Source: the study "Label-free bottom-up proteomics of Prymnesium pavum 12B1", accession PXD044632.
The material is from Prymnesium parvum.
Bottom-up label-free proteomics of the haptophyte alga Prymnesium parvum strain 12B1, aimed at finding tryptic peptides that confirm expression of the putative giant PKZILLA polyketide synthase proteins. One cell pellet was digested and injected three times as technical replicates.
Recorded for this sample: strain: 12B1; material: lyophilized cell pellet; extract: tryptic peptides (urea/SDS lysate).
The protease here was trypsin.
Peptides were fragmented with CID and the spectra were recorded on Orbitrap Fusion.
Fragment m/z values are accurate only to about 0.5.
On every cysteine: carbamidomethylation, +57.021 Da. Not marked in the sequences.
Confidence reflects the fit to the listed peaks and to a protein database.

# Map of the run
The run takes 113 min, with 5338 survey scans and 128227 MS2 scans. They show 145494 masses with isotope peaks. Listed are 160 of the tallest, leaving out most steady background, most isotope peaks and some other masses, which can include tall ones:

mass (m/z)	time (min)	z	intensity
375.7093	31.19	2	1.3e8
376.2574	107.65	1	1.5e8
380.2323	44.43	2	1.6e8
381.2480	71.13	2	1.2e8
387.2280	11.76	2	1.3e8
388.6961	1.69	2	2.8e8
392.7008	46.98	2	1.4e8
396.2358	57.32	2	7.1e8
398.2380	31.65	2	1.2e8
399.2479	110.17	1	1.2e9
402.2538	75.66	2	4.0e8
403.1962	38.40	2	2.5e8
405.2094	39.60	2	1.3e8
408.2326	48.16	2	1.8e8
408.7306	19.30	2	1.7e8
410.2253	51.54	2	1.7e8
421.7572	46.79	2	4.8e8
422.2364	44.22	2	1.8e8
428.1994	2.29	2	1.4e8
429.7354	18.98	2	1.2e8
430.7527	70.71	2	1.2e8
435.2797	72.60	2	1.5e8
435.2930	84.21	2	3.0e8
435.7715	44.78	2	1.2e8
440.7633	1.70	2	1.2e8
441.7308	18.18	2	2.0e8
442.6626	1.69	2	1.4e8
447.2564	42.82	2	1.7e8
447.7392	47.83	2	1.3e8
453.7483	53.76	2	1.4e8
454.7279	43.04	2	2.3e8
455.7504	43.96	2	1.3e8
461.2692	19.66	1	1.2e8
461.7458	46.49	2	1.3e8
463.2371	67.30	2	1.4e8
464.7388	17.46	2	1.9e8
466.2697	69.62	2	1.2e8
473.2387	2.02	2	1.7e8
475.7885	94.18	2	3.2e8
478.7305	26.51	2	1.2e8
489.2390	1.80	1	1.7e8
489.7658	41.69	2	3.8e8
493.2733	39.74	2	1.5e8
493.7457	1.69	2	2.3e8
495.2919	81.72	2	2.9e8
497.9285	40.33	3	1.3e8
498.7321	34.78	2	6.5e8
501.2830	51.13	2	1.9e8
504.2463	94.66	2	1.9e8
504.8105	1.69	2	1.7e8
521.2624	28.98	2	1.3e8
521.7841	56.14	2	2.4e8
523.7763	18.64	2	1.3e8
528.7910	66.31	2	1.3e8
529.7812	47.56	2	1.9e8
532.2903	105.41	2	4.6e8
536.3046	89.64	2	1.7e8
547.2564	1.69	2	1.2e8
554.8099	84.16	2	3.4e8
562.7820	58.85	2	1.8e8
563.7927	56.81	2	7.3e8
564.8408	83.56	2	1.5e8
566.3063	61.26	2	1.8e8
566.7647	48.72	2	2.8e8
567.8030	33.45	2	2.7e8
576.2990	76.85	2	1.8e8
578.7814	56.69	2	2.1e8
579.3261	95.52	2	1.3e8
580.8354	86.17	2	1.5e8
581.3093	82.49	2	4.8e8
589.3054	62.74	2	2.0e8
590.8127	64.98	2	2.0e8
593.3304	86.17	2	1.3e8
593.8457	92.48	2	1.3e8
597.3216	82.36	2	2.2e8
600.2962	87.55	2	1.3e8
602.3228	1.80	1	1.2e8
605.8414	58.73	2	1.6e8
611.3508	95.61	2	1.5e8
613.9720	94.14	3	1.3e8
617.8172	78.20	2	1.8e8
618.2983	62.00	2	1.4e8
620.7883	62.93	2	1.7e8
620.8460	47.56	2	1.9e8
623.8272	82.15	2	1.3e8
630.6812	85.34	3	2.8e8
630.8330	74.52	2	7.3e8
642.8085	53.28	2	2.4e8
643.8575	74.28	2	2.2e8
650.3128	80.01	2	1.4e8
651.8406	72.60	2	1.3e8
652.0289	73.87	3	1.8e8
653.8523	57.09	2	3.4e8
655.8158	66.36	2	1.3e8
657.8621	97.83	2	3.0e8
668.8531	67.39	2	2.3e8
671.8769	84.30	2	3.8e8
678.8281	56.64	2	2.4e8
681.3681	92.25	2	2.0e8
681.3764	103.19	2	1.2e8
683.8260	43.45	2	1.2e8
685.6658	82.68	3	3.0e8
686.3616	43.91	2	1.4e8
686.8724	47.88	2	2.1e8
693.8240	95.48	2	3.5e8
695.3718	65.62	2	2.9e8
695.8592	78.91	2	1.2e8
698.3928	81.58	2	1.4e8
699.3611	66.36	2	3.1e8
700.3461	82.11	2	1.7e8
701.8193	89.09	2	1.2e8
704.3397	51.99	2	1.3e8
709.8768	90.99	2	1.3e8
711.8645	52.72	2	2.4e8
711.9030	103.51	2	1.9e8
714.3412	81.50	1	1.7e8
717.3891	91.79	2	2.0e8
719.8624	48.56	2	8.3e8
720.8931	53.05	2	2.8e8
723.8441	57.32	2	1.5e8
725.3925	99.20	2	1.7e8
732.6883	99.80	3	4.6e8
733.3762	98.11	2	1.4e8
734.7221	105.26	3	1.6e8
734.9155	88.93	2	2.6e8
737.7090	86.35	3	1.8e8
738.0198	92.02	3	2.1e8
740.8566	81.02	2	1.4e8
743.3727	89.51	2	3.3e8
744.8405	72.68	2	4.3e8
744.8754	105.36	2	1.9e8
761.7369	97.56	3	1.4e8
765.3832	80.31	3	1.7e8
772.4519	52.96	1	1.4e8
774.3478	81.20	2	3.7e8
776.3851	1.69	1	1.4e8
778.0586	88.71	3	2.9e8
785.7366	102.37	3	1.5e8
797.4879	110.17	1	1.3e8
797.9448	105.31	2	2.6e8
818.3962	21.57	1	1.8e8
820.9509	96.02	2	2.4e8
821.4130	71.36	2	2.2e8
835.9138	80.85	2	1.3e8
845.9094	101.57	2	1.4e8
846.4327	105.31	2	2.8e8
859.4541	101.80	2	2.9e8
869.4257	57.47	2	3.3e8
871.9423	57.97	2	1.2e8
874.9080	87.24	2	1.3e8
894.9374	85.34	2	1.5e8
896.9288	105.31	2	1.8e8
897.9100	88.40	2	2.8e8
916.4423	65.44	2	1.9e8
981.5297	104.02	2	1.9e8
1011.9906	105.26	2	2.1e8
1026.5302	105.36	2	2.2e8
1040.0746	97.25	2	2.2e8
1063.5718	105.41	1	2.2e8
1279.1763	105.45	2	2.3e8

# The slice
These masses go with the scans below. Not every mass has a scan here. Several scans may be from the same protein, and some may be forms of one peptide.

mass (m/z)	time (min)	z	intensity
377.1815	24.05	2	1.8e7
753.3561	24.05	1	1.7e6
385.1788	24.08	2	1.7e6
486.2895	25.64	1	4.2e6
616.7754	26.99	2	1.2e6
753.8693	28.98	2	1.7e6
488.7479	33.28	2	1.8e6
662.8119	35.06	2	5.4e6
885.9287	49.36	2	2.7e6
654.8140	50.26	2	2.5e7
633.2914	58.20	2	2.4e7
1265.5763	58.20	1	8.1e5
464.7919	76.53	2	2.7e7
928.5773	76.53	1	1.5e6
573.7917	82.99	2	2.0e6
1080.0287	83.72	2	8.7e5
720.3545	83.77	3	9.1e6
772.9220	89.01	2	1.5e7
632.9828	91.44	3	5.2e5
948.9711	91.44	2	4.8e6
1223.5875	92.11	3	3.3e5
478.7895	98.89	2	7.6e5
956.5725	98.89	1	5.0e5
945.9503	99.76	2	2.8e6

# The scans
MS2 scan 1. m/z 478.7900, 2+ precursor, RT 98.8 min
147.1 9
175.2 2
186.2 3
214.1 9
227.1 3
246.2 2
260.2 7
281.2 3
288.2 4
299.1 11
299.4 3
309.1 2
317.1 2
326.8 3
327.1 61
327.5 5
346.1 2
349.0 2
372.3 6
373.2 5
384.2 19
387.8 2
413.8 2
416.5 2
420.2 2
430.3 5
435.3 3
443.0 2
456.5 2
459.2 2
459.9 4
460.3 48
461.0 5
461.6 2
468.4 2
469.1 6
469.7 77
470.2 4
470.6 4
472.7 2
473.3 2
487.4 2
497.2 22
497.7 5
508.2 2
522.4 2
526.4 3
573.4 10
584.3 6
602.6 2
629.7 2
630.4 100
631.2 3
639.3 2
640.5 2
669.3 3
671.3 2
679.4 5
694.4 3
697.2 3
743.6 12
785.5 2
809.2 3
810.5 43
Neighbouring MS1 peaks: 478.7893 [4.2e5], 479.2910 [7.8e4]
Candidate sequences:
- (fo)-NAIGISLIK - probable, 90%
From: Glycerol-3-phosphate dehydrogenase [NAD(+)] (AB1Y20_003478, A0AB34JF36)
Identified fragments:
147.1 9 y(1)
175.2 2 ?
186.2 3 ?
214.1 9 b(2)
227.1 3 ?
246.2 2 ?
260.2 7 y(2)
281.2 3 ?
288.2 4 ?
299.1 11 a(3)
299.4 3 ?
309.1 2 ?
317.1 2 ?
326.8 3 ?
327.1 61 b(3)
327.5 5 ?
346.1 2 ?
349.0 2 ?
372.3 6 y(7)++
373.2 5 ?
384.2 19 b(4)
387.8 2 ?
413.8 2 ?
416.5 2 ?
420.2 2 ?
430.3 5 ?
435.3 3 ?
443.0 2 ?
456.5 2 ?
459.2 2 ?
459.9 4 ?
460.3 48 y(4)
461.0 5 ?
461.6 2 ?
468.4 2 ?
469.1 6 ?
469.7 77 p-H2O++
470.2 4 ?
470.6 4 ?
472.7 2 ?
473.3 2 ?
487.4 2 ?
497.2 22 b(5)
497.7 5 ?
508.2 2 ?
522.4 2 ?
526.4 3 ?
573.4 10 y(5)
584.3 6 b(6)
602.6 2 ?
629.7 2 ?
630.4 100 y(6)
631.2 3 ?
639.3 2 ?
640.5 2 ?
669.3 3 ?
671.3 2 ?
679.4 5 b(7)-H2O
694.4 3 ?
697.2 3 ?
743.6 12 y(7)
785.5 2 ?
809.2 3 ?
810.5 43 b(8)

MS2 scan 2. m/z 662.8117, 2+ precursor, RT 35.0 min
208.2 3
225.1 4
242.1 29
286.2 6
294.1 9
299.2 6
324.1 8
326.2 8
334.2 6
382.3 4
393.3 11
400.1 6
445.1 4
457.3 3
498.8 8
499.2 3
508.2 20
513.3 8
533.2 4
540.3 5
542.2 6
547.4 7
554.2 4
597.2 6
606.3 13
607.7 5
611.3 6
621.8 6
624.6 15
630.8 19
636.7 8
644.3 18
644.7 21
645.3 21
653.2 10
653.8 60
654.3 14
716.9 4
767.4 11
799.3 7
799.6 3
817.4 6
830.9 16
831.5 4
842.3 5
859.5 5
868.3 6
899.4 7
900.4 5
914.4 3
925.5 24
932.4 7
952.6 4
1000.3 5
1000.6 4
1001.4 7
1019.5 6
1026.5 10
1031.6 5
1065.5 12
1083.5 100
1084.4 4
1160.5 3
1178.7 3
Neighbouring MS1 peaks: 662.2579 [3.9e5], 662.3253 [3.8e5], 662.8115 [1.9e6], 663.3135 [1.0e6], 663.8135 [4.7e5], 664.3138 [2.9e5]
Candidate sequences:
- LQGTGTCVDVM(ox)K - confident, 99%
From: Glycerol-3-phosphate dehydrogenase [NAD(+)] (AB1Y20_003478, A0AB34JF36)
Identified fragments:
208.2 3 ?
225.1 4 b(2)-NH3
242.1 29 b(2)
286.2 6 ?
294.1 9 y(2)
299.2 6 b(3)
324.1 8 ?
326.2 8 ?
334.2 6 ?
382.3 4 b(4)-H2O
393.3 11 y(3)
400.1 6 b(4)
445.1 4 ?
457.3 3 b(5)
498.8 8 ?
499.2 3 ?
508.2 20 y(4)
513.3 8 ?
533.2 4 ?
540.3 5 b(6)-H2O
542.2 6 ?
547.4 7 ?
554.2 4 ?
597.2 6 ?
606.3 13 y(11)++
607.7 5 ?
611.3 6 ?
621.8 6 ?
624.6 15 ?
630.8 19 ?
636.7 8 ?
644.3 18 ?
644.7 21 ?
645.3 21 ?
653.2 10 ?
653.8 60 p-H2O++
654.3 14 ?
716.9 4 ?
767.4 11 y(6)
799.3 7 ?
799.6 3 ?
817.4 6 b(8)
830.9 16 ?
831.5 4 ?
842.3 5 ?
859.5 5 ?
868.3 6 y(7)
899.4 7 ?
900.4 5 ?
914.4 3 b(9)-H2O
925.5 24 y(8)
932.4 7 b(9)
952.6 4 ?
1000.3 5 ?
1000.6 4 ?
1001.4 7 ?
1019.5 6 ?
1026.5 10 y(9)
1031.6 5 b(10)
1065.5 12 y(10)-H2O
1083.5 100 y(10)
1084.4 4 y(10) isotope
1160.5 3 b(11)-H2O
1178.7 3 b(11)

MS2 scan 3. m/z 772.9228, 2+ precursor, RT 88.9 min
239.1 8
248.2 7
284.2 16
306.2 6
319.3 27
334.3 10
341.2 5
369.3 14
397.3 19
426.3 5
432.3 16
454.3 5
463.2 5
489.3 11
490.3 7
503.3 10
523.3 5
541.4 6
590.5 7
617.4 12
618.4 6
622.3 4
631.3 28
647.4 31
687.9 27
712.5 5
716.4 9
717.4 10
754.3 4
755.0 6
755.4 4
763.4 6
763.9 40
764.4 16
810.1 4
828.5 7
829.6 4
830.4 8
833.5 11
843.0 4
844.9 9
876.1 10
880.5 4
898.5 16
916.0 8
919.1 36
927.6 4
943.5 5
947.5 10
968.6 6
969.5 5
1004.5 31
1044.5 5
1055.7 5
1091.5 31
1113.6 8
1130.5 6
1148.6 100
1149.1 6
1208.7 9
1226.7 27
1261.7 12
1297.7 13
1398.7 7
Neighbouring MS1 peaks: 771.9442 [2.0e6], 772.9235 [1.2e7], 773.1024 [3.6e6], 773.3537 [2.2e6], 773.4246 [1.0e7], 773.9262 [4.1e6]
Candidate sequences:
- VALIGSGNWGSAIATK - confident, 99%
From: Glycerol-3-phosphate dehydrogenase [NAD(+)] (AB1Y20_003478, A0AB34JF36)
Identified fragments:
239.1 8 ?
248.2 7 y(2)
284.2 16 b(3)
306.2 6 ?
319.3 27 y(3)
334.3 10 ?
341.2 5 ?
369.3 14 a(4)
397.3 19 b(4)
426.3 5 a(5)
432.3 16 y(4)
454.3 5 b(5)
463.2 5 ?
489.3 11 ?
490.3 7 ?
503.3 10 y(5)
523.3 5 b(6)-H2O
541.4 6 b(6)
590.5 7 y(6)
617.4 12 ?
618.4 6 ?
622.3 4 y(13)-H2O++
631.3 28 y(13)++
647.4 31 y(7)
687.9 27 y(14)++
712.5 5 b(8)
716.4 9 ?
717.4 10 ?
754.3 4 ?
755.0 6 ?
755.4 4 ?
763.4 6 ?
763.9 40 p-H2O++
764.4 16 ?
810.1 4 ?
828.5 7 ?
829.6 4 ?
830.4 8 ?
833.5 11 y(8)
843.0 4 ?
844.9 9 ?
876.1 10 ?
880.5 4 b(9)-H2O
898.5 16 b(9)
916.0 8 ?
919.1 36 ?
927.6 4 a(10)
943.5 5 ?
947.5 10 y(9)
968.6 6 ?
969.5 5 ?
1004.5 31 y(10)
1044.5 5 ?
1055.7 5 ?
1091.5 31 y(11)
1113.6 8 b(12)
1130.5 6 y(12)-H2O
1148.6 100 y(12)
1149.1 6 ?
1208.7 9 b(13)-H2O
1226.7 27 b(13)
1261.7 12 y(13)
1297.7 13 b(14)
1398.7 7 b(15)

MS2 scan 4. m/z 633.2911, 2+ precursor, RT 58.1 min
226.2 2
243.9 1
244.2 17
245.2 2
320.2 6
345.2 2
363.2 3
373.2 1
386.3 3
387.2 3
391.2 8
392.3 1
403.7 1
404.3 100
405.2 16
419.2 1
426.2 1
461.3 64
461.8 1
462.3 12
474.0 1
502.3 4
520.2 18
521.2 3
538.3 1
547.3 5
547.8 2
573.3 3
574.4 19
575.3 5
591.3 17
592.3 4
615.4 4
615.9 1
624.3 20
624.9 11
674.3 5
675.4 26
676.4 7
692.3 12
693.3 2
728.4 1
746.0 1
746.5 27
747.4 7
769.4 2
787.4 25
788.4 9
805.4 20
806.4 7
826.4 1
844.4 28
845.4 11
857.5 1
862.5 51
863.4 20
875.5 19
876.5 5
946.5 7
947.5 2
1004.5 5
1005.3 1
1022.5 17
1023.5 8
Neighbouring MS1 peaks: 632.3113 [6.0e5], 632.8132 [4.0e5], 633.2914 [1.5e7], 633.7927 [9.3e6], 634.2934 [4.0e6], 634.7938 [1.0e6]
Candidate sequences:
- GDFAEATIGCPK - confident, 99%
From: Glycerol-3-phosphate dehydrogenase [NAD(+)] (AB1Y20_003478, A0AB34JF36)
Identified fragments:
226.2 2 ?
243.9 1 ?
244.2 17 y(2)
245.2 2 ?
320.2 6 b(3)
345.2 2 ?
363.2 3 a(4)
373.2 1 ?
386.3 3 y(3)-H2O
387.2 3 y(3)-NH3
391.2 8 b(4)
392.3 1 b(4) isotope
403.7 1 ?
404.3 100 y(3)
405.2 16 y(3) isotope
419.2 1 ?
426.2 1 ?
461.3 64 y(4)
461.8 1 ?
462.3 12 ?
474.0 1 ?
502.3 4 b(5)-H2O
520.2 18 b(5)
521.2 3 b(5) isotope
538.3 1 ?
547.3 5 y(10)++
547.8 2 ?
573.3 3 b(6)-H2O
574.4 19 y(5)
575.3 5 y(5) isotope
591.3 17 b(6)
592.3 4 b(6) isotope
615.4 4 ?
615.9 1 ?
624.3 20 p-H2O++
624.9 11 ?
674.3 5 b(7)-H2O
675.4 26 y(6)
676.4 7 y(6) isotope
692.3 12 b(7)
693.3 2 b(7) isotope
728.4 1 ?
746.0 1 ?
746.5 27 y(7)
747.4 7 y(7) isotope
769.4 2 ?
787.4 25 b(8)-H2O
788.4 9 b(8)-H2O isotope
805.4 20 b(8)
806.4 7 b(8) isotope
826.4 1 ?
844.4 28 b(9)-H2O
845.4 11 b(9)-H2O isotope
857.5 1 ?
862.5 51 b(9)
863.4 20 b(9) isotope
875.5 19 y(8)
876.5 5 y(8) isotope
946.5 7 y(9)
947.5 2 y(9) isotope
1004.5 5 b(10)-H2O
1005.3 1 b(10)-H2O isotope
1022.5 17 b(10)
1023.5 8 b(10) isotope

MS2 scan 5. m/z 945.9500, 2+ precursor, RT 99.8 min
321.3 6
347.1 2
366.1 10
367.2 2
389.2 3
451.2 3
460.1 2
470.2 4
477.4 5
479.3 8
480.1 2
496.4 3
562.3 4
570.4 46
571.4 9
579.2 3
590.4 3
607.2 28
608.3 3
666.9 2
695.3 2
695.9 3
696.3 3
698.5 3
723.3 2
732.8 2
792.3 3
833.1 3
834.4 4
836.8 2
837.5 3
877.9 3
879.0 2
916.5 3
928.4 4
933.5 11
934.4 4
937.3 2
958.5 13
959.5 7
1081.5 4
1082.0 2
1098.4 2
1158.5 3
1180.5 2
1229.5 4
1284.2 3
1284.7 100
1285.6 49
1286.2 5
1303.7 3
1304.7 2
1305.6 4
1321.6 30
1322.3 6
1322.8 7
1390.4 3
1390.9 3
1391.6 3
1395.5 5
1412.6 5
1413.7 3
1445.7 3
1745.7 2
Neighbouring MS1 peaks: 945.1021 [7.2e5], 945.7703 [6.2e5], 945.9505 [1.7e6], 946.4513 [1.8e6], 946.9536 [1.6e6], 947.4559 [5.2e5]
Candidate sequences:
- FAFLQPNDPYQPYYK - confident, 99%
From: SURP motif domain-containing protein (AB1Y20_019295, A0AB34JRE1)
Identified fragments:
321.3 6 ?
347.1 2 ?
366.1 10 b(3)
367.2 2 b(3) isotope
389.2 3 ?
451.2 3 a(4)
460.1 2 ?
470.2 4 ?
477.4 5 ?
479.3 8 b(4)
480.1 2 b(4) isotope
496.4 3 ?
562.3 4 ?
570.4 46 y(4)
571.4 9 y(4) isotope
579.2 3 ?
590.4 3 b(5)-NH3
607.2 28 b(5)
608.3 3 b(5) isotope
666.9 2 ?
695.3 2 ?
695.9 3 ?
696.3 3 ?
698.5 3 y(5)
723.3 2 ?
732.8 2 ?
792.3 3 ?
833.1 3 ?
834.4 4 ?
836.8 2 ?
837.5 3 ?
877.9 3 ?
879.0 2 ?
916.5 3 b(8)-NH3
928.4 4 ?
933.5 11 b(8)
934.4 4 b(8) isotope
937.3 2 ?
958.5 13 y(7)
959.5 7 y(7) isotope
1081.5 4 ?
1082.0 2 ?
1098.4 2 ?
1158.5 3 ?
1180.5 2 ?
1229.5 4 ?
1284.2 3 ?
1284.7 100 y(10)
1285.6 49 y(10) isotope
1286.2 5 ?
1303.7 3 b(11)-H2O
1304.7 2 ?
1305.6 4 ?
1321.6 30 b(11)
1322.3 6 ?
1322.8 7 ?
1390.4 3 ?
1390.9 3 ?
1391.6 3 ?
1395.5 5 ?
1412.6 5 y(11)
1413.7 3 y(11) isotope
1445.7 3 ?
1745.7 2 ?

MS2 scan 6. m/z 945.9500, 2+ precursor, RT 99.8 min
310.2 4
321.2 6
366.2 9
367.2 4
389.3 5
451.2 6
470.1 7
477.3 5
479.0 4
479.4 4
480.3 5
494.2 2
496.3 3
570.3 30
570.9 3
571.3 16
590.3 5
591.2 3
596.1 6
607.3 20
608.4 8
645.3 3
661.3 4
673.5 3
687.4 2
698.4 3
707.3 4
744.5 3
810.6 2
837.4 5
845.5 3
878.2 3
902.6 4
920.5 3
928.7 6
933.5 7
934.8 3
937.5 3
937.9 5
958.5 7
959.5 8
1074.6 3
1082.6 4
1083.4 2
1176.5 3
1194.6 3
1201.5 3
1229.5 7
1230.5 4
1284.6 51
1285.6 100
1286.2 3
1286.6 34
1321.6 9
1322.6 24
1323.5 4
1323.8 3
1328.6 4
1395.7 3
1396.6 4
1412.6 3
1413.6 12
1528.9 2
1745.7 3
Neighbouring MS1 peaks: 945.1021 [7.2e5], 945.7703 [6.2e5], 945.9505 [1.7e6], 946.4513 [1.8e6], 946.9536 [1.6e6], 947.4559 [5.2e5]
The same precursor as scan 5 and at about the same time. The peaks in common include scan 5's b(5), b(8), b(11), y(4), y(5), y(7), y(10) and y(11).
Candidate sequences:
- FAFLQPNDPYQPYYK - confident, 99%
From: SURP motif domain-containing protein (AB1Y20_019295, A0AB34JRE1)
Identified fragments:
310.2 4 y(2)
321.2 6 ?
366.2 9 b(3)
367.2 4 ?
389.3 5 ?
451.2 6 a(4)
470.1 7 ?
477.3 5 ?
479.0 4 ?
479.4 4 ?
480.3 5 ?
494.2 2 ?
496.3 3 ?
570.3 30 y(4)
570.9 3 ?
571.3 16 ?
590.3 5 b(5)-NH3
591.2 3 ?
596.1 6 ?
607.3 20 b(5)
608.4 8 b(5) isotope
645.3 3 ?
661.3 4 ?
673.5 3 ?
687.4 2 b(6)-NH3
698.4 3 y(5)
707.3 4 ?
744.5 3 ?
810.6 2 ?
837.4 5 ?
845.5 3 ?
878.2 3 ?
902.6 4 ?
920.5 3 ?
928.7 6 ?
933.5 7 b(8)
934.8 3 ?
937.5 3 ?
937.9 5 ?
958.5 7 y(7)
959.5 8 ?
1074.6 3 ?
1082.6 4 ?
1083.4 2 ?
1176.5 3 b(10)-NH3
1194.6 3 ?
1201.5 3 ?
1229.5 7 ?
1230.5 4 ?
1284.6 51 y(10)
1285.6 100 ?
1286.2 3 ?
1286.6 34 ?
1321.6 9 b(11)
1322.6 24 ?
1323.5 4 ?
1323.8 3 ?
1328.6 4 ?
1395.7 3 y(11)-NH3
1396.6 4 ?
1412.6 3 y(11)
1413.6 12 ?
1528.9 2 ?
1745.7 3 ?

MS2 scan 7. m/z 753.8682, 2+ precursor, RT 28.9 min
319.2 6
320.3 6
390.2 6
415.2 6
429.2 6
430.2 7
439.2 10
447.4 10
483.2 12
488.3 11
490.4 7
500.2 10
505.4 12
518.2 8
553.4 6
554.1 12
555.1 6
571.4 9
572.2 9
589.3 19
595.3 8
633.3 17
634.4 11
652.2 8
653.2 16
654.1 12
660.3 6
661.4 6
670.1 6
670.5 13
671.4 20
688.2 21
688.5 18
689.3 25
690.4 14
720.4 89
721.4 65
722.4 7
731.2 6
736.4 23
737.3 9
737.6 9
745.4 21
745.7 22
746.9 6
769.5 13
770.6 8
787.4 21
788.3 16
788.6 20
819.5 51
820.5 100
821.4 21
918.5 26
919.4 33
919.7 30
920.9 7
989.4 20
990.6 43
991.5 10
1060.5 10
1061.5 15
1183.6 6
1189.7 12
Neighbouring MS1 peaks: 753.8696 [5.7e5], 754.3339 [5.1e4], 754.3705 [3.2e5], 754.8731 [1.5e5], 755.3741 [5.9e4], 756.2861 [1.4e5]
Candidate sequences:
- SSGSQAAVVSQDATAK - confident, 99%
From: SURP motif domain-containing protein (AB1Y20_019295, A0AB34JRE1)
Identified fragments:
319.2 6 ?
320.3 6 ?
390.2 6 y(4)
415.2 6 ?
429.2 6 b(5)-H2O
430.2 7 b(5)-NH3
439.2 10 ?
447.4 10 b(5)
483.2 12 ?
488.3 11 y(5)-NH3
490.4 7 a(6)
500.2 10 b(6)-H2O
505.4 12 y(5)
518.2 8 b(6)
553.4 6 ?
554.1 12 ?
555.1 6 ?
571.4 9 b(7)-H2O
572.2 9 ?
589.3 19 b(7)
595.3 8 ?
633.3 17 y(6)
634.4 11 ?
652.2 8 ?
653.2 16 ?
654.1 12 ?
660.3 6 a(8)
661.4 6 ?
670.1 6 ?
670.5 13 ?
671.4 20 b(8)-NH3
688.2 21 ?
688.5 18 b(8)
689.3 25 ?
690.4 14 ?
720.4 89 y(7)
721.4 65 ?
722.4 7 ?
731.2 6 ?
736.4 23 ?
737.3 9 ?
737.6 9 ?
745.4 21 ?
745.7 22 ?
746.9 6 ?
769.5 13 b(9)-H2O
770.6 8 b(9)-H2O isotope
787.4 21 b(9)
788.3 16 ?
788.6 20 ?
819.5 51 y(8)
820.5 100 ?
821.4 21 ?
918.5 26 y(9)
919.4 33 ?
919.7 30 ?
920.9 7 ?
989.4 20 y(10)
990.6 43 ?
991.5 10 ?
1060.5 10 y(11)
1061.5 15 ?
1183.6 6 ?
1189.7 12 ?

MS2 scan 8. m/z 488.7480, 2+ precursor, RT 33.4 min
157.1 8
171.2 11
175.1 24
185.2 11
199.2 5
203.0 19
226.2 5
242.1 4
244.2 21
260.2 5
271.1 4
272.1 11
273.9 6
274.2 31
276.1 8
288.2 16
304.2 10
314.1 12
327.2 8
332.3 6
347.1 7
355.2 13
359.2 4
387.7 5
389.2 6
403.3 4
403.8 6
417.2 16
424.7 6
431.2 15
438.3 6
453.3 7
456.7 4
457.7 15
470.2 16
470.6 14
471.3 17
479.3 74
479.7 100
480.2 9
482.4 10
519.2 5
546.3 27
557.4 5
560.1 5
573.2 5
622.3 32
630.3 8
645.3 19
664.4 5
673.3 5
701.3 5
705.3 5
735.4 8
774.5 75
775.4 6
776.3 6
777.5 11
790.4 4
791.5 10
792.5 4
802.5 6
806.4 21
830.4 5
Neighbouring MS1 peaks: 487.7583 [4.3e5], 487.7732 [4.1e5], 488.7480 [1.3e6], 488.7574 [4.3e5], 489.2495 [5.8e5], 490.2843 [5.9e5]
Candidate sequences:
- TTEVELER - confident, 99%
From: SURP motif domain-containing protein (AB1Y20_019295, A0AB34JRE1)
Identified fragments:
157.1 8 y(1)-H2O
171.2 11 ?
175.1 24 y(1) or a(2)
185.2 11 ?
199.2 5 ?
203.0 19 b(2)
226.2 5 ?
242.1 4 ?
244.2 21 ?
260.2 5 ?
271.1 4 ?
272.1 11 ?
273.9 6 ?
274.2 31 ?
276.1 8 ?
288.2 16 ?
304.2 10 y(2) or a(3)
314.1 12 b(3)-H2O
327.2 8 ?
332.3 6 b(3)
347.1 7 ?
355.2 13 ?
359.2 4 ?
387.7 5 y(6)++
389.2 6 ?
403.3 4 ?
403.8 6 ?
417.2 16 y(3)
424.7 6 ?
431.2 15 b(4)
438.3 6 y(7)++
453.3 7 ?
456.7 4 ?
457.7 15 ?
470.2 16 ?
470.6 14 ?
471.3 17 ?
479.3 74 ?
479.7 100 p-H2O++
480.2 9 ?
482.4 10 ?
519.2 5 ?
546.3 27 y(4)
557.4 5 ?
560.1 5 ?
573.2 5 ?
622.3 32 ?
630.3 8 ?
645.3 19 y(5)
664.4 5 ?
673.3 5 b(6)
701.3 5 ?
705.3 5 ?
735.4 8 ?
774.5 75 y(6)
775.4 6 y(6) isotope
776.3 6 ?
777.5 11 ?
790.4 4 ?
791.5 10 ?
792.5 4 ?
802.5 6 b(7)
806.4 21 ?
830.4 5 ?

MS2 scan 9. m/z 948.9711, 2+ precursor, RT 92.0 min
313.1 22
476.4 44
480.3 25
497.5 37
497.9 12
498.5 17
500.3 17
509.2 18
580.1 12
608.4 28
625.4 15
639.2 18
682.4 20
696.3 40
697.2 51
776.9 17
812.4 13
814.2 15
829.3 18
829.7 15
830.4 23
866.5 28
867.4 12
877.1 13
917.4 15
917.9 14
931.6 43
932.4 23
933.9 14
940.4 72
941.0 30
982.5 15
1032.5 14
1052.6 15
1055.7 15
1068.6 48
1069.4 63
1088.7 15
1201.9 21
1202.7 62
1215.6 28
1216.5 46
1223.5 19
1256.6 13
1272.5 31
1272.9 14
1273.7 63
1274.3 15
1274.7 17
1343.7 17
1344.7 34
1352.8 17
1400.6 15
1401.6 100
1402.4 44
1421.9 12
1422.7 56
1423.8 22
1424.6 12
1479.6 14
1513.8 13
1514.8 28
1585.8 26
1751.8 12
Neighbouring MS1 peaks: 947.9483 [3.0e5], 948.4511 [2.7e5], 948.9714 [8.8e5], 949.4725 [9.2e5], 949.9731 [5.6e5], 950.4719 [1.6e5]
Candidate sequences:
- NVVALGAGFSDGLGYGGNTK - confident, 99%
From: Glycerol-3-phosphate dehydrogenase [NAD(+)] (AB1Y20_003478, A0AB34JF36)
Identified fragments:
313.1 22 b(3)
476.4 44 y(5)
480.3 25 b(5)-NH3
497.5 37 b(5)
497.9 12 ?
498.5 17 ?
500.3 17 ?
509.2 18 ?
580.1 12 ?
608.4 28 b(7)-NH3
625.4 15 b(7)
639.2 18 y(6)
682.4 20 b(8)
696.3 40 y(7)
697.2 51 ?
776.9 17 ?
812.4 13 b(9)-NH3
814.2 15 ?
829.3 18 ?
829.7 15 ?
830.4 23 ?
866.5 28 y(9)
867.4 12 y(9) isotope
877.1 13 ?
917.4 15 ?
917.9 14 ?
931.6 43 ?
932.4 23 ?
933.9 14 ?
940.4 72 p-H2O++
941.0 30 ?
982.5 15 ?
1032.5 14 ?
1052.6 15 ?
1055.7 15 ?
1068.6 48 y(11)
1069.4 63 ?
1088.7 15 b(12)
1201.9 21 ?
1202.7 62 ?
1215.6 28 y(12)
1216.5 46 ?
1223.5 19 ?
1256.6 13 ?
1272.5 31 y(13)
1272.9 14 ?
1273.7 63 ?
1274.3 15 ?
1274.7 17 ?
1343.7 17 y(14)
1344.7 34 ?
1352.8 17 ?
1400.6 15 ?
1401.6 100 ?
1402.4 44 ?
1421.9 12 b(15)
1422.7 56 ?
1423.8 22 ?
1424.6 12 ?
1479.6 14 ?
1513.8 13 y(16)
1514.8 28 ?
1585.8 26 ?
1751.8 12 ?

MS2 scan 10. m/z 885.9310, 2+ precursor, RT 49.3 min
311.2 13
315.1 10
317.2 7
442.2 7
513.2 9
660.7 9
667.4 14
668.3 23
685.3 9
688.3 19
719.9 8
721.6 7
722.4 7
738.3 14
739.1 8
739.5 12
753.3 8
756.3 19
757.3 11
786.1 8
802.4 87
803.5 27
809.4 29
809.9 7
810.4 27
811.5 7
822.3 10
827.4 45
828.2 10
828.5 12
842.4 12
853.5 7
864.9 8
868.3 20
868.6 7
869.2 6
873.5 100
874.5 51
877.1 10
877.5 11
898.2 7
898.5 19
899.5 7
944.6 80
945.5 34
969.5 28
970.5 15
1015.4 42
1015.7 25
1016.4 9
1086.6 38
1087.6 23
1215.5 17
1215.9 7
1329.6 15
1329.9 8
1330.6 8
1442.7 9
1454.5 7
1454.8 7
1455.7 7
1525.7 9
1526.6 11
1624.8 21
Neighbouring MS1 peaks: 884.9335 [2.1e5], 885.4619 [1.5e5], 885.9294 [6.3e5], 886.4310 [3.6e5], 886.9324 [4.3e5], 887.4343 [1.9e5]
Candidate sequences:
- EAQLNEAAAANNDAAAVK - confident, 99%
From: Uncharacterized protein (AB1Y20_008044, A0AB34IUC4)
Identified fragments:
311.2 13 b(3)-H2O
315.1 10 ?
317.2 7 y(3)
442.2 7 ?
513.2 9 ?
660.7 9 ?
667.4 14 b(6)-H2O
668.3 23 b(6)-NH3
685.3 9 b(6)
688.3 19 y(7)
719.9 8 ?
721.6 7 ?
722.4 7 ?
738.3 14 b(7)-H2O
739.1 8 ?
739.5 12 ?
753.3 8 ?
756.3 19 b(7)
757.3 11 b(7) isotope
786.1 8 y(16)++
802.4 87 y(8)
803.5 27 y(8) isotope
809.4 29 b(8)-H2O
809.9 7 ?
810.4 27 ?
811.5 7 ?
822.3 10 ?
827.4 45 b(8)
828.2 10 ?
828.5 12 ?
842.4 12 ?
853.5 7 ?
864.9 8 ?
868.3 20 ?
868.6 7 ?
869.2 6 ?
873.5 100 y(9)
874.5 51 y(9) isotope
877.1 10 p-H2O++
877.5 11 ?
898.2 7 ?
898.5 19 b(9)
899.5 7 b(9) isotope
944.6 80 y(10)
945.5 34 y(10) isotope
969.5 28 b(10)
970.5 15 b(10) isotope
1015.4 42 y(11)
1015.7 25 ?
1016.4 9 ?
1086.6 38 y(12)
1087.6 23 y(12) isotope
1215.5 17 y(13)
1215.9 7 ?
1329.6 15 y(14)
1329.9 8 ?
1330.6 8 ?
1442.7 9 y(15)
1454.5 7 ?
1454.8 7 b(15)
1455.7 7 b(15) isotope
1525.7 9 b(16)
1526.6 11 ?
1624.8 21 b(17)

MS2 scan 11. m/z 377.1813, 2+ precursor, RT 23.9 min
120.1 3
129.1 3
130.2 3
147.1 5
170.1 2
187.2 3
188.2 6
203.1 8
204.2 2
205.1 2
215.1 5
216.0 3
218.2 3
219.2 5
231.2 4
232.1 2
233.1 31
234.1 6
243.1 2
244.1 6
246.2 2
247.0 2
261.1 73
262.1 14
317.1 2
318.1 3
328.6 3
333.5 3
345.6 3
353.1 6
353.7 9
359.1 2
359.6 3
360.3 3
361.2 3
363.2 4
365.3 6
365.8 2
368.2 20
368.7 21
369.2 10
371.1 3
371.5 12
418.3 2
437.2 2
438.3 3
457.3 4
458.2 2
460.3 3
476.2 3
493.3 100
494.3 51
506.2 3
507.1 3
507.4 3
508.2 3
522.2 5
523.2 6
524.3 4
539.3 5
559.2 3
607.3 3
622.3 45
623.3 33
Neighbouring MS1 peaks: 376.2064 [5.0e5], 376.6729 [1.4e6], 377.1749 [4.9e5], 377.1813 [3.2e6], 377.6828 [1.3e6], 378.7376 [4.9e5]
Candidate sequences:
- MEGAFAK - confident, 98%
From: Glycerol-3-phosphate dehydrogenase [NAD(+)] (AB1Y20_003478, A0AB34JF36)
Identified fragments:
120.1 3 imm F
129.1 3 y(1)-H2O
130.2 3 ?
147.1 5 y(1)
170.1 2 ?
187.2 3 ?
188.2 6 ?
203.1 8 ?
204.2 2 ?
205.1 2 ?
215.1 5 ?
216.0 3 ?
218.2 3 y(2)
219.2 5 ?
231.2 4 ?
232.1 2 ?
233.1 31 a(2)
234.1 6 ?
243.1 2 b(2)-H2O
244.1 6 ?
246.2 2 ?
247.0 2 ?
261.1 73 b(2)
262.1 14 ?
317.1 2 ?
318.1 3 b(3)
328.6 3 ?
333.5 3 ?
345.6 3 ?
353.1 6 ?
353.7 9 ?
359.1 2 ?
359.6 3 ?
360.3 3 ?
361.2 3 ?
363.2 4 ?
365.3 6 y(3)
365.8 2 ?
368.2 20 p-H2O++
368.7 21 ?
369.2 10 ?
371.1 3 ?
371.5 12 ?
418.3 2 ?
437.2 2 ?
438.3 3 ?
457.3 4 ?
458.2 2 ?
460.3 3 ?
476.2 3 ?
493.3 100 y(5)
494.3 51 ?
506.2 3 ?
507.1 3 ?
507.4 3 ?
508.2 3 ?
522.2 5 ?
523.2 6 ?
524.3 4 ?
539.3 5 ?
559.2 3 ?
607.3 3 b(6)
622.3 45 y(6)
623.3 33 ?

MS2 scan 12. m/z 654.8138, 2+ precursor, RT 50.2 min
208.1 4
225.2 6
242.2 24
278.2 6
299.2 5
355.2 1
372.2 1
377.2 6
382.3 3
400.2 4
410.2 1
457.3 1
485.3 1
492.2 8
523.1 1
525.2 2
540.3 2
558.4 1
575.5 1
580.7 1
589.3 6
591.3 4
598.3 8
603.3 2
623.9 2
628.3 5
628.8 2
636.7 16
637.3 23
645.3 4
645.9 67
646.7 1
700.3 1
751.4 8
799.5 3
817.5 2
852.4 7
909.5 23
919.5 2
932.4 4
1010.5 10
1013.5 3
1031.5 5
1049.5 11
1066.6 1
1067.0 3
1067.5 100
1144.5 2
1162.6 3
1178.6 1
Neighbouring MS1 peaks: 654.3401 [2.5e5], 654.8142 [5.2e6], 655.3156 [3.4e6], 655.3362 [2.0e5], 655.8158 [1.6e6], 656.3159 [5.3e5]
Against scan 2, this peptide measures about 16.00 Da lighter. Shared peaks include scan 2's b(2), b(3), b(4), b(5), b(9) and b(10). Shifted by that mass: that scan's b(11) to 1162.6, y(2) to 278.2, y(3) to 377.2, y(4) to 492.2, y(6) to 751.4.
Candidate sequences:
- LQGTGTCVDVMK - confident, 99%
From: Glycerol-3-phosphate dehydrogenase [NAD(+)] (AB1Y20_003478, A0AB34JF36)
Identified fragments:
208.1 4 ?
225.2 6 b(2)-NH3
242.2 24 b(2)
278.2 6 y(2)
299.2 5 b(3)
355.2 1 ?
372.2 1 ?
377.2 6 y(3)
382.3 3 b(4)-H2O
400.2 4 b(4)
410.2 1 ?
457.3 1 b(5)
485.3 1 ?
492.2 8 y(4)
523.1 1 ?
525.2 2 ?
540.3 2 b(6)-H2O
558.4 1 ?
575.5 1 ?
580.7 1 ?
589.3 6 y(11)-H2O++
591.3 4 y(5)
598.3 8 y(11)++
603.3 2 ?
623.9 2 ?
628.3 5 ?
628.8 2 ?
636.7 16 ?
637.3 23 ?
645.3 4 ?
645.9 67 p-H2O++
646.7 1 ?
700.3 1 b(7)-H2O
751.4 8 y(6)
799.5 3 b(8)-H2O
817.5 2 ?
852.4 7 y(7)
909.5 23 y(8)
919.5 2 ?
932.4 4 b(9)
1010.5 10 y(9)
1013.5 3 b(10)-H2O
1031.5 5 b(10)
1049.5 11 y(10)-H2O
1066.6 1 ?
1067.0 3 ?
1067.5 100 y(10)
1144.5 2 b(11)-H2O
1162.6 3 b(11)
1178.6 1 ?

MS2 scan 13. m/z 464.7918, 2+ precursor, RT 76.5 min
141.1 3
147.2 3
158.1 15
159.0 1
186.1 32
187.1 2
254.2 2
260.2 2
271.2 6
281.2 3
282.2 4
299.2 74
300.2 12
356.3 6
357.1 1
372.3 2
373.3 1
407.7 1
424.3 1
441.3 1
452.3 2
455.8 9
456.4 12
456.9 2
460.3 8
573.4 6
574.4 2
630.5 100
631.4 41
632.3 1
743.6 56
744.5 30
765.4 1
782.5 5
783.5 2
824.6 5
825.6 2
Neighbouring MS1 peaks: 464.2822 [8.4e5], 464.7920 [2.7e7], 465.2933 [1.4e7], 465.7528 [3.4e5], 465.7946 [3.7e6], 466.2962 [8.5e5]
Relative to scan 1, the neutral mass is about 28.00 Da lighter. The peaks in common include scan 1's y(1), y(2), y(4), y(5), y(6) and y(7). Shifted by that mass: that scan's b(2) to 186.1, b(3) to 299.2, b(8) to 782.5.
Candidate sequences:
- NAIGISLIK - confident, 99%
From: Glycerol-3-phosphate dehydrogenase [NAD(+)] (AB1Y20_003478, A0AB34JF36)
Identified fragments:
141.1 3 ?
147.2 3 y(1)
158.1 15 a(2)
159.0 1 ?
186.1 32 b(2)
187.1 2 ?
254.2 2 ?
260.2 2 y(2)
271.2 6 a(3)
281.2 3 b(3)-H2O
282.2 4 b(3)-NH3
299.2 74 b(3)
300.2 12 ?
356.3 6 ?
357.1 1 ?
372.3 2 ?
373.3 1 ?
407.7 1 ?
424.3 1 ?
441.3 1 ?
452.3 2 ?
455.8 9 p-H2O++
456.4 12 ?
456.9 2 ?
460.3 8 y(4)
573.4 6 y(5)
574.4 2 y(5) isotope
630.5 100 y(6)
631.4 41 y(6) isotope
632.3 1 ?
743.6 56 y(7)
744.5 30 y(7) isotope
765.4 1 ?
782.5 5 b(8)
783.5 2 b(8) isotope
824.6 5 ?
825.6 2 ?

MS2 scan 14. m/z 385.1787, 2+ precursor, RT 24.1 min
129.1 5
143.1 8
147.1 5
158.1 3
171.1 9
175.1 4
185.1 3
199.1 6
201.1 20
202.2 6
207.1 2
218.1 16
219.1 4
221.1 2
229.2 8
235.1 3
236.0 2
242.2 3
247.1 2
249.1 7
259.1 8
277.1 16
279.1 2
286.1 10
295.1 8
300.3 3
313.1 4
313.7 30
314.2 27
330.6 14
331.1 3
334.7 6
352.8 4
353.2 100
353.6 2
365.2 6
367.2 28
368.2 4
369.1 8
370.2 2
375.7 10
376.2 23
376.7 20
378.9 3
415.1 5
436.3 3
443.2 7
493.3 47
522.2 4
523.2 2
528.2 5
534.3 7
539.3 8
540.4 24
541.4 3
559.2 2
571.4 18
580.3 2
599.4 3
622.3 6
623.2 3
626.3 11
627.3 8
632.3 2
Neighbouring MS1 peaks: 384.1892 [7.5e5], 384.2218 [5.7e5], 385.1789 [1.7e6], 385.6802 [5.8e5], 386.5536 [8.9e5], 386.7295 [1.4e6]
Against scan 11, this peptide measures about 15.99 Da heavier. Recurring here: scan 11's y(1), y(2), y(3), y(5) and y(6). Shifted by that mass: scan 11's b(2) to 277.1.
Candidate sequences:
- M(ox)EGAFAK - confident, 99%
From: Glycerol-3-phosphate dehydrogenase [NAD(+)] (AB1Y20_003478, A0AB34JF36)
Identified fragments:
129.1 5 y(1)-H2O
143.1 8 ?
147.1 5 y(1)
158.1 3 ?
171.1 9 ?
175.1 4 ?
185.1 3 ?
199.1 6 ?
201.1 20 y(2)-NH3
202.2 6 ?
207.1 2 ?
218.1 16 y(2)
219.1 4 ?
221.1 2 ?
229.2 8 ?
235.1 3 ?
236.0 2 ?
242.2 3 ?
247.1 2 ?
249.1 7 a(2)
259.1 8 b(2)-H2O
277.1 16 b(2)
279.1 2 ?
286.1 10 ?
295.1 8 ?
300.3 3 ?
313.1 4 ?
313.7 30 ?
314.2 27 ?
330.6 14 ?
331.1 3 ?
334.7 6 ?
352.8 4 ?
353.2 100 ?
353.6 2 ?
365.2 6 y(3)
367.2 28 ?
368.2 4 ?
369.1 8 ?
370.2 2 ?
375.7 10 ?
376.2 23 p-H2O++
376.7 20 ?
378.9 3 ?
415.1 5 ?
436.3 3 y(4)
443.2 7 ?
493.3 47 y(5)
522.2 4 ?
523.2 2 ?
528.2 5 ?
534.3 7 b(5)-H2O
539.3 8 ?
540.4 24 ?
541.4 3 ?
559.2 2 ?
571.4 18 ?
580.3 2 ?
599.4 3 ?
622.3 6 y(6)
623.2 3 ?
626.3 11 ?
627.3 8 ?
632.3 2 ?

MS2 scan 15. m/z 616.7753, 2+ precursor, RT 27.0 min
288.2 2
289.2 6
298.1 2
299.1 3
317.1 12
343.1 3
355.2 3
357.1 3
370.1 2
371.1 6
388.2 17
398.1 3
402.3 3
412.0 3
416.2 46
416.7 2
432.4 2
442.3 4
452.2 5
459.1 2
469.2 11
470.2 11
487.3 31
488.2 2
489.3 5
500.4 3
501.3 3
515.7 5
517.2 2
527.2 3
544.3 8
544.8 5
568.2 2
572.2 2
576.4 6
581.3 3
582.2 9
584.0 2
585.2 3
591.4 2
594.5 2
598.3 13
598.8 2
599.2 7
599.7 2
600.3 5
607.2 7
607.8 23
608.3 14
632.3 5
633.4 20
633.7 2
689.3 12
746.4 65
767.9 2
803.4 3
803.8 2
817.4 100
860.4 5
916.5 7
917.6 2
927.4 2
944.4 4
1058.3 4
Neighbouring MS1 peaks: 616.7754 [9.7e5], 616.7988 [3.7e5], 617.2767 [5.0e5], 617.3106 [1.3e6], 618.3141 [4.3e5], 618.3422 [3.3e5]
Candidate sequences:
- DSNVAGGDDINR - confident, 99%
From: SURP motif domain-containing protein (AB1Y20_019295, A0AB34JRE1)
Identified fragments:
288.2 2 ?
289.2 6 ?
298.1 2 ?
299.1 3 b(3)-H2O
317.1 12 b(3)
343.1 3 ?
355.2 3 ?
357.1 3 ?
370.1 2 ?
371.1 6 ?
388.2 17 a(4)
398.1 3 b(4)-H2O
402.3 3 y(3)
412.0 3 ?
416.2 46 b(4)
416.7 2 ?
432.4 2 ?
442.3 4 ?
452.2 5 ?
459.1 2 ?
469.2 11 b(5)-H2O
470.2 11 ?
487.3 31 b(5)
488.2 2 b(5) isotope
489.3 5 ?
500.4 3 ?
501.3 3 ?
515.7 5 y(10)++
517.2 2 y(4)
527.2 3 b(6)-NH3
544.3 8 b(6)
544.8 5 ?
568.2 2 ?
572.2 2 ?
576.4 6 ?
581.3 3 ?
582.2 9 ?
584.0 2 ?
585.2 3 ?
591.4 2 ?
594.5 2 ?
598.3 13 ?
598.8 2 ?
599.2 7 ?
599.7 2 ?
600.3 5 ?
607.2 7 ?
607.8 23 p-H2O++
608.3 14 ?
632.3 5 y(5)
633.4 20 ?
633.7 2 ?
689.3 12 y(6)
746.4 65 y(7)
767.9 2 ?
803.4 3 a(9)
803.8 2 ?
817.4 100 y(8)
860.4 5 ?
916.5 7 y(9)
917.6 2 y(9) isotope
927.4 2 b(10)-NH3
944.4 4 b(10)
1058.3 4 ?

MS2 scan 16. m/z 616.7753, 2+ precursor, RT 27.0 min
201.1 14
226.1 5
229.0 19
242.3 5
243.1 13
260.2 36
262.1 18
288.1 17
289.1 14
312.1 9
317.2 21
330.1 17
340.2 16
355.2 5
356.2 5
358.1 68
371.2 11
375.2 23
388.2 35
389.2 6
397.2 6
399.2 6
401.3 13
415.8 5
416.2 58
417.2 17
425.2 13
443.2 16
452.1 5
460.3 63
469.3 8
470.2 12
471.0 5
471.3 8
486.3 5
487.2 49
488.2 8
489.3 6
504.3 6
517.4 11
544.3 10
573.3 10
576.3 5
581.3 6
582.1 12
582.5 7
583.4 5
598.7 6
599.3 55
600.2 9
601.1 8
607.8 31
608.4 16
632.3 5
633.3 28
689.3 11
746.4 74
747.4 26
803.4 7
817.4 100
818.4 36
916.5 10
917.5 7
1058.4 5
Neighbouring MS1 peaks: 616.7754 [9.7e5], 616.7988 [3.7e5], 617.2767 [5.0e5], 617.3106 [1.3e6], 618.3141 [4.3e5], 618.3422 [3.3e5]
Same precursor as scan 15 and at about the same time. Shared peaks include scan 15's b(5), b(6), y(4), y(5), y(6), y(7), y(8) and y(9).
Candidate sequences:
- DSNVAGGDDINR - confident, 99%
From: SURP motif domain-containing protein (AB1Y20_019295, A0AB34JRE1)
Identified fragments:
201.1 14 ?
226.1 5 ?
229.0 19 ?
242.3 5 ?
243.1 13 ?
260.2 36 ?
262.1 18 ?
288.1 17 ?
289.1 14 ?
312.1 9 ?
317.2 21 b(3)
330.1 17 ?
340.2 16 ?
355.2 5 ?
356.2 5 ?
358.1 68 ?
371.2 11 ?
375.2 23 ?
388.2 35 a(4)
389.2 6 ?
397.2 6 ?
399.2 6 b(4)-NH3
401.3 13 ?
415.8 5 ?
416.2 58 b(4)
417.2 17 b(4) isotope
425.2 13 ?
443.2 16 ?
452.1 5 ?
460.3 63 ?
469.3 8 b(5)-H2O
470.2 12 b(5)-NH3
471.0 5 ?
471.3 8 ?
486.3 5 ?
487.2 49 b(5)
488.2 8 b(5) isotope
489.3 6 ?
504.3 6 ?
517.4 11 y(4)
544.3 10 b(6)
573.3 10 a(7)
576.3 5 ?
581.3 6 ?
582.1 12 ?
582.5 7 ?
583.4 5 ?
598.7 6 ?
599.3 55 ?
600.2 9 ?
601.1 8 ?
607.8 31 p-H2O++
608.4 16 ?
632.3 5 y(5)
633.3 28 ?
689.3 11 y(6)
746.4 74 y(7)
747.4 26 y(7) isotope
803.4 7 a(9)
817.4 100 y(8)
818.4 36 y(8) isotope
916.5 10 y(9)
917.5 7 y(9) isotope
1058.4 5 b(11)

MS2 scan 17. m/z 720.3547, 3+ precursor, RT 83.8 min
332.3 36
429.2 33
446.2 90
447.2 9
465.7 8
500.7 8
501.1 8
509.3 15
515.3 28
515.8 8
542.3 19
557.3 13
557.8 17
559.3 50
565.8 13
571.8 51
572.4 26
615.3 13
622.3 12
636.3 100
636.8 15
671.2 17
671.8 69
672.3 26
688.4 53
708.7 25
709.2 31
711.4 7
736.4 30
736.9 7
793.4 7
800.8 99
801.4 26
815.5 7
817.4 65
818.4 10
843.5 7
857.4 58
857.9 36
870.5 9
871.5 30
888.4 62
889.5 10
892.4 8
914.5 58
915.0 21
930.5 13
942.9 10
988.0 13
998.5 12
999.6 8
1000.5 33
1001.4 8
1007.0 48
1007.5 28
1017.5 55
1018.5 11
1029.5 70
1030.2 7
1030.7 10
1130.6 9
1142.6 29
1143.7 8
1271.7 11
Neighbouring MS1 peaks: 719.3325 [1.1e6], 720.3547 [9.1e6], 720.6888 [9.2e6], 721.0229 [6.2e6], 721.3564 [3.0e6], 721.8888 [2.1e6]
Candidate sequences:
- LAGSDKGWDVIEAEELNGQK - confident, 99%
From: Glycerol-3-phosphate dehydrogenase [NAD(+)] (AB1Y20_003478, A0AB34JF36)
Identified fragments:
332.3 36 y(3)
429.2 33 ?
446.2 90 y(4)
447.2 9 y(4) isotope
465.7 8 b(9)++
500.7 8 ?
501.1 8 ?
509.3 15 y(9)++
515.3 28 b(10)++
515.8 8 ?
542.3 19 y(5)-NH3
557.3 13 ?
557.8 17 ?
559.3 50 y(5)
565.8 13 y(10)++
571.8 51 b(11)++
572.4 26 ?
615.3 13 y(11)++
622.3 12 ?
636.3 100 b(12)++
636.8 15 ?
671.2 17 ?
671.8 69 b(13)++
672.3 26 ?
688.4 53 y(6)
708.7 25 ?
709.2 31 ?
711.4 7 ?
736.4 30 b(14)++
736.9 7 ?
793.4 7 ?
800.8 99 b(15)++
801.4 26 ?
815.5 7 b(8)
817.4 65 y(7)
818.4 10 y(7) isotope
843.5 7 ?
857.4 58 b(16)++
857.9 36 ?
870.5 9 y(8)-H2O
871.5 30 y(8)-NH3
888.4 62 y(8)
889.5 10 y(8) isotope
892.4 8 ?
914.5 58 b(17)++
915.0 21 ?
930.5 13 b(9)
942.9 10 b(18)++
988.0 13 y(18)++
998.5 12 b(19)-NH3++ or b(19)-H2O++
999.6 8 ?
1000.5 33 y(9)-NH3
1001.4 8 y(9)-NH3 isotope
1007.0 48 b(19)++
1007.5 28 ?
1017.5 55 y(9)
1018.5 11 y(9) isotope
1029.5 70 b(10)
1030.2 7 ?
1030.7 10 ?
1130.6 9 y(10)
1142.6 29 b(11)
1143.7 8 b(11) isotope
1271.7 11 b(12)

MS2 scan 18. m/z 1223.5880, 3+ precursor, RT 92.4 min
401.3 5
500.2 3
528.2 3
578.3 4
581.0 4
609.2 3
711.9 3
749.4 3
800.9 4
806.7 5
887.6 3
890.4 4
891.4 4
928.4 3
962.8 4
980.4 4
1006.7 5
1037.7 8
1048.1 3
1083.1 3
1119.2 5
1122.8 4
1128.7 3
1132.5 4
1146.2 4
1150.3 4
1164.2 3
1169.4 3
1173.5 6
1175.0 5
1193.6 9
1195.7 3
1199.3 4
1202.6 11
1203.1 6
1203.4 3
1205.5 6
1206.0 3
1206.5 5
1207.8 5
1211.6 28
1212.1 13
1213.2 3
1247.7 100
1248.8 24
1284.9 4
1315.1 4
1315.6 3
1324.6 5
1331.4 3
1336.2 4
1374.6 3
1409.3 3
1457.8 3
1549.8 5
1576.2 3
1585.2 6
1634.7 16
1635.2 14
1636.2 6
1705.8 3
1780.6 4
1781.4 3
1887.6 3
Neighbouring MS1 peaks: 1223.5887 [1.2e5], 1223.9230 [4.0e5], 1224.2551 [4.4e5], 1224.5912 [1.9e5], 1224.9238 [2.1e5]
Candidate sequences:
- GAQASAPHLEESAAEDATEEQEAVPLGPQLAAVPER - probable, 90%
From: SURP motif domain-containing protein (AB1Y20_019295, A0AB34JRE1)
Identified fragments:
401.3 5 y(3)
500.2 3 ?
528.2 3 ?
578.3 4 ?
581.0 4 ?
609.2 3 ?
711.9 3 ?
749.4 3 ?
800.9 4 ?
806.7 5 ?
887.6 3 ?
890.4 4 ?
891.4 4 ?
928.4 3 ?
962.8 4 ?
980.4 4 ?
1006.7 5 ?
1037.7 8 y(10)
1048.1 3 ?
1083.1 3 ?
1119.2 5 ?
1122.8 4 ?
1128.7 3 ?
1132.5 4 ?
1146.2 4 ?
1150.3 4 ?
1164.2 3 ?
1169.4 3 ?
1173.5 6 ?
1175.0 5 ?
1193.6 9 ?
1195.7 3 ?
1199.3 4 ?
1202.6 11 b(24)-H2O++
1203.1 6 ?
1203.4 3 ?
1205.5 6 ?
1206.0 3 ?
1206.5 5 ?
1207.8 5 ?
1211.6 28 b(24)++
1212.1 13 ?
1213.2 3 ?
1247.7 100 y(12)
1248.8 24 y(12) isotope
1284.9 4 ?
1315.1 4 ?
1315.6 3 ?
1324.6 5 ?
1331.4 3 ?
1336.2 4 ?
1374.6 3 ?
1409.3 3 ?
1457.8 3 b(29)++
1549.8 5 b(31)++
1576.2 3 ?
1585.2 6 b(32)++
1634.7 16 b(33)++
1635.2 14 ?
1636.2 6 ?
1705.8 3 ?
1780.6 4 ?
1781.4 3 ?
1887.6 3 ?

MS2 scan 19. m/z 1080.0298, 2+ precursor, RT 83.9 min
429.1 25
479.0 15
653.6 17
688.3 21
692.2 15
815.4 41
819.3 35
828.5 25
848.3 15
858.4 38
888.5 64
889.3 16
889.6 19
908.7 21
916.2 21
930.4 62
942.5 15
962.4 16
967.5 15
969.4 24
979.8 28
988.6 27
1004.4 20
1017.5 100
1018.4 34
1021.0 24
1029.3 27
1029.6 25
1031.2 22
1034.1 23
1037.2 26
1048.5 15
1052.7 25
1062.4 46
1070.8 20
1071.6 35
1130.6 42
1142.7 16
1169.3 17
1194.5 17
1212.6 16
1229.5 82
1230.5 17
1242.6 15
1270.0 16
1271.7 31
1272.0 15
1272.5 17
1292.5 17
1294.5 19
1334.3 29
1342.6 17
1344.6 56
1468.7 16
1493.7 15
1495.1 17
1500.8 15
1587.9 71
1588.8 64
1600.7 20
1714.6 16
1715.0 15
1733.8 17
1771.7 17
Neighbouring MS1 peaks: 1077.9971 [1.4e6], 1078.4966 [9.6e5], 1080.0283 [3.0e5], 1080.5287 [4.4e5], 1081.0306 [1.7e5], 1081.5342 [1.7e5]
The same neutral mass as scan 17, in a different charge state and at about the same time. The peaks in common include scan 17's b(9), b(10), b(11), b(12), y(6), y(8), y(9) and y(10).
Candidate sequences:
- LAGSDKGWDVIEAEELNGQK - confident, 99%
From: Glycerol-3-phosphate dehydrogenase [NAD(+)] (AB1Y20_003478, A0AB34JF36)
Identified fragments:
429.1 25 ?
479.0 15 ?
653.6 17 ?
688.3 21 y(6)
692.2 15 ?
815.4 41 b(8)
819.3 35 ?
828.5 25 ?
848.3 15 ?
858.4 38 y(15)++
888.5 64 y(8)
889.3 16 ?
889.6 19 ?
908.7 21 ?
916.2 21 y(16)++
930.4 62 b(9)
942.5 15 ?
962.4 16 ?
967.5 15 ?
969.4 24 ?
979.8 28 ?
988.6 27 ?
1004.4 20 ?
1017.5 100 y(9)
1018.4 34 y(9) isotope
1021.0 24 ?
1029.3 27 ?
1029.6 25 b(10)
1031.2 22 ?
1034.1 23 ?
1037.2 26 ?
1048.5 15 ?
1052.7 25 ?
1062.4 46 ?
1070.8 20 ?
1071.6 35 ?
1130.6 42 y(10)
1142.7 16 b(11)
1169.3 17 ?
1194.5 17 ?
1212.6 16 y(11)-NH3
1229.5 82 y(11)
1230.5 17 y(11) isotope
1242.6 15 ?
1270.0 16 ?
1271.7 31 b(12)
1272.0 15 ?
1272.5 17 ?
1292.5 17 ?
1294.5 19 ?
1334.3 29 ?
1342.6 17 b(13)
1344.6 56 y(12)
1468.7 16 ?
1493.7 15 ?
1495.1 17 ?
1500.8 15 ?
1587.9 71 y(14)
1588.8 64 y(14) isotope
1600.7 20 b(15)
1714.6 16 ?
1715.0 15 ?
1733.8 17 ?
1771.7 17 ?

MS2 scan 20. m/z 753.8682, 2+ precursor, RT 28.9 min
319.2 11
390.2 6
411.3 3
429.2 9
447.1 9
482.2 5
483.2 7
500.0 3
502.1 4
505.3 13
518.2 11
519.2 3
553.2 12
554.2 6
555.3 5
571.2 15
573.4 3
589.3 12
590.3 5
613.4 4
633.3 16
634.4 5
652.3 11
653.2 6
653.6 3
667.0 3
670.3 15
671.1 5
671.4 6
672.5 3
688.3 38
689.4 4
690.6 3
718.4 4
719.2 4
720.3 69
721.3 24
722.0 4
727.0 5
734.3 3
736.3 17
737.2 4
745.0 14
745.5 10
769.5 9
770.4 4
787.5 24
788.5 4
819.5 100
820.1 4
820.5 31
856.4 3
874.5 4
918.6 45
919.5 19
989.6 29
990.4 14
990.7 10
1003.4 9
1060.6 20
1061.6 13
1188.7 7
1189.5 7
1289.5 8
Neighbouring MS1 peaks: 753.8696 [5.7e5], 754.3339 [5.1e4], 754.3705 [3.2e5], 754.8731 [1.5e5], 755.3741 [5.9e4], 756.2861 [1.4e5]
The same precursor as scan 7 and at about the same time. The peaks in common include that scan's y(4), y(5), y(6), y(7), y(8), y(9), y(10) and y(11).
Candidate sequences:
- SSGSQAAVVSQDATAK - confident, 99%
From: SURP motif domain-containing protein (AB1Y20_019295, A0AB34JRE1)
Identified fragments:
319.2 11 b(4) or y(3)
390.2 6 y(4)
411.3 3 ?
429.2 9 b(5)-H2O
447.1 9 b(5)
482.2 5 ?
483.2 7 ?
500.0 3 ?
502.1 4 ?
505.3 13 y(5)
518.2 11 b(6)
519.2 3 b(6) isotope
553.2 12 ?
554.2 6 ?
555.3 5 ?
571.2 15 b(7)-H2O
573.4 3 ?
589.3 12 b(7)
590.3 5 b(7) isotope
613.4 4 ?
633.3 16 y(6)
634.4 5 y(6) isotope
652.3 11 ?
653.2 6 ?
653.6 3 ?
667.0 3 y(14)++
670.3 15 b(8)-H2O
671.1 5 b(8)-H2O isotope
671.4 6 ?
672.5 3 ?
688.3 38 b(8)
689.4 4 b(8) isotope
690.6 3 ?
718.4 4 ?
719.2 4 ?
720.3 69 y(7)
721.3 24 y(7) isotope
722.0 4 ?
727.0 5 ?
734.3 3 ?
736.3 17 ?
737.2 4 ?
745.0 14 p-H2O++
745.5 10 ?
769.5 9 b(9)-H2O
770.4 4 ?
787.5 24 b(9)
788.5 4 b(9) isotope
819.5 100 y(8)
820.1 4 ?
820.5 31 ?
856.4 3 b(10)-H2O
874.5 4 b(10)
918.6 45 y(9)
919.5 19 y(9) isotope
989.6 29 y(10)
990.4 14 ?
990.7 10 ?
1003.4 9 ?
1060.6 20 y(11)
1061.6 13 y(11) isotope
1188.7 7 ?
1189.5 7 ?
1289.5 8 ?

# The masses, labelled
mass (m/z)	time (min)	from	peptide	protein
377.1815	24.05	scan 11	MEGAFAK	Glycerol-3-phosphate dehydrogenase [NAD(+)] (A0AB34JF36)
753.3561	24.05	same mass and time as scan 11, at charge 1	MEGAFAK	Glycerol-3-phosphate dehydrogenase [NAD(+)] (A0AB34JF36)
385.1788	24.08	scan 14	M(ox)EGAFAK	Glycerol-3-phosphate dehydrogenase [NAD(+)] (A0AB34JF36)
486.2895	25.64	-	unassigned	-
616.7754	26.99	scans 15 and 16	DSNVAGGDDINR	SURP motif domain-containing protein (A0AB34JRE1)
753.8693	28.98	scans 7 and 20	SSGSQAAVVSQDATAK	SURP motif domain-containing protein (A0AB34JRE1)
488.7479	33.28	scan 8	TTEVELER	SURP motif domain-containing protein (A0AB34JRE1)
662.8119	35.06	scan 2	LQGTGTCVDVM(ox)K	Glycerol-3-phosphate dehydrogenase [NAD(+)] (A0AB34JF36)
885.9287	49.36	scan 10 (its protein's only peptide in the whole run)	EAQLNEAAAANNDAAAVK	Uncharacterized protein (A0AB34IUC4) (rests on one peptide)
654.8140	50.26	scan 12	LQGTGTCVDVMK	Glycerol-3-phosphate dehydrogenase [NAD(+)] (A0AB34JF36)
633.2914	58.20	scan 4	GDFAEATIGCPK	Glycerol-3-phosphate dehydrogenase [NAD(+)] (A0AB34JF36)
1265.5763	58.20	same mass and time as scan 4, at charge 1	GDFAEATIGCPK	Glycerol-3-phosphate dehydrogenase [NAD(+)] (A0AB34JF36)
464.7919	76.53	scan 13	NAIGISLIK	Glycerol-3-phosphate dehydrogenase [NAD(+)] (A0AB34JF36)
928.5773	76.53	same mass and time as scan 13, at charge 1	NAIGISLIK	Glycerol-3-phosphate dehydrogenase [NAD(+)] (A0AB34JF36)
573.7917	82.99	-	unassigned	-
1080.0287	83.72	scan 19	LAGSDKGWDVIEAEELNGQK	Glycerol-3-phosphate dehydrogenase [NAD(+)] (A0AB34JF36)
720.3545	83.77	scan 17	LAGSDKGWDVIEAEELNGQK	Glycerol-3-phosphate dehydrogenase [NAD(+)] (A0AB34JF36)
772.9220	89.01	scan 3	VALIGSGNWGSAIATK	Glycerol-3-phosphate dehydrogenase [NAD(+)] (A0AB34JF36)
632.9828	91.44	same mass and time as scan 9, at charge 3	NVVALGAGFSDGLGYGGNTK	Glycerol-3-phosphate dehydrogenase [NAD(+)] (A0AB34JF36)
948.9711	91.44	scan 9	NVVALGAGFSDGLGYGGNTK	Glycerol-3-phosphate dehydrogenase [NAD(+)] (A0AB34JF36)
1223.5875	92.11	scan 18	GAQASAPHLEESAAEDATEEQEAVPLGPQLAAVPER	SURP motif domain-containing protein (A0AB34JRE1)
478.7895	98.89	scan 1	(fo)-NAIGISLIK	Glycerol-3-phosphate dehydrogenase [NAD(+)] (A0AB34JF36)
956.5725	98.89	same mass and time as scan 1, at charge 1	(fo)-NAIGISLIK	Glycerol-3-phosphate dehydrogenase [NAD(+)] (A0AB34JF36)
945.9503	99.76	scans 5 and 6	FAFLQPNDPYQPYYK	SURP motif domain-containing protein (A0AB34JRE1)

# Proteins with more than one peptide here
- Scans 1, 2, 3, 4, 9, 11, 12, 13, 14, 17 and 19: 7 peptides of Glycerol-3-phosphate dehydrogenase [NAD(+)] (AB1Y20_003478, A0AB34JF36). These scans cover residues 6-21, 130-145, 196-207, 242-261 and 320-351 of its 385 residues.
- Scans 5, 6, 7, 8, 15, 16, 18 and 20: 5 peptides of SURP motif domain-containing protein (AB1Y20_019295, A0AB34JRE1). These scans cover residues 65-79, 93-108, 300-335, 396-407 and 434-441 of its 578 residues.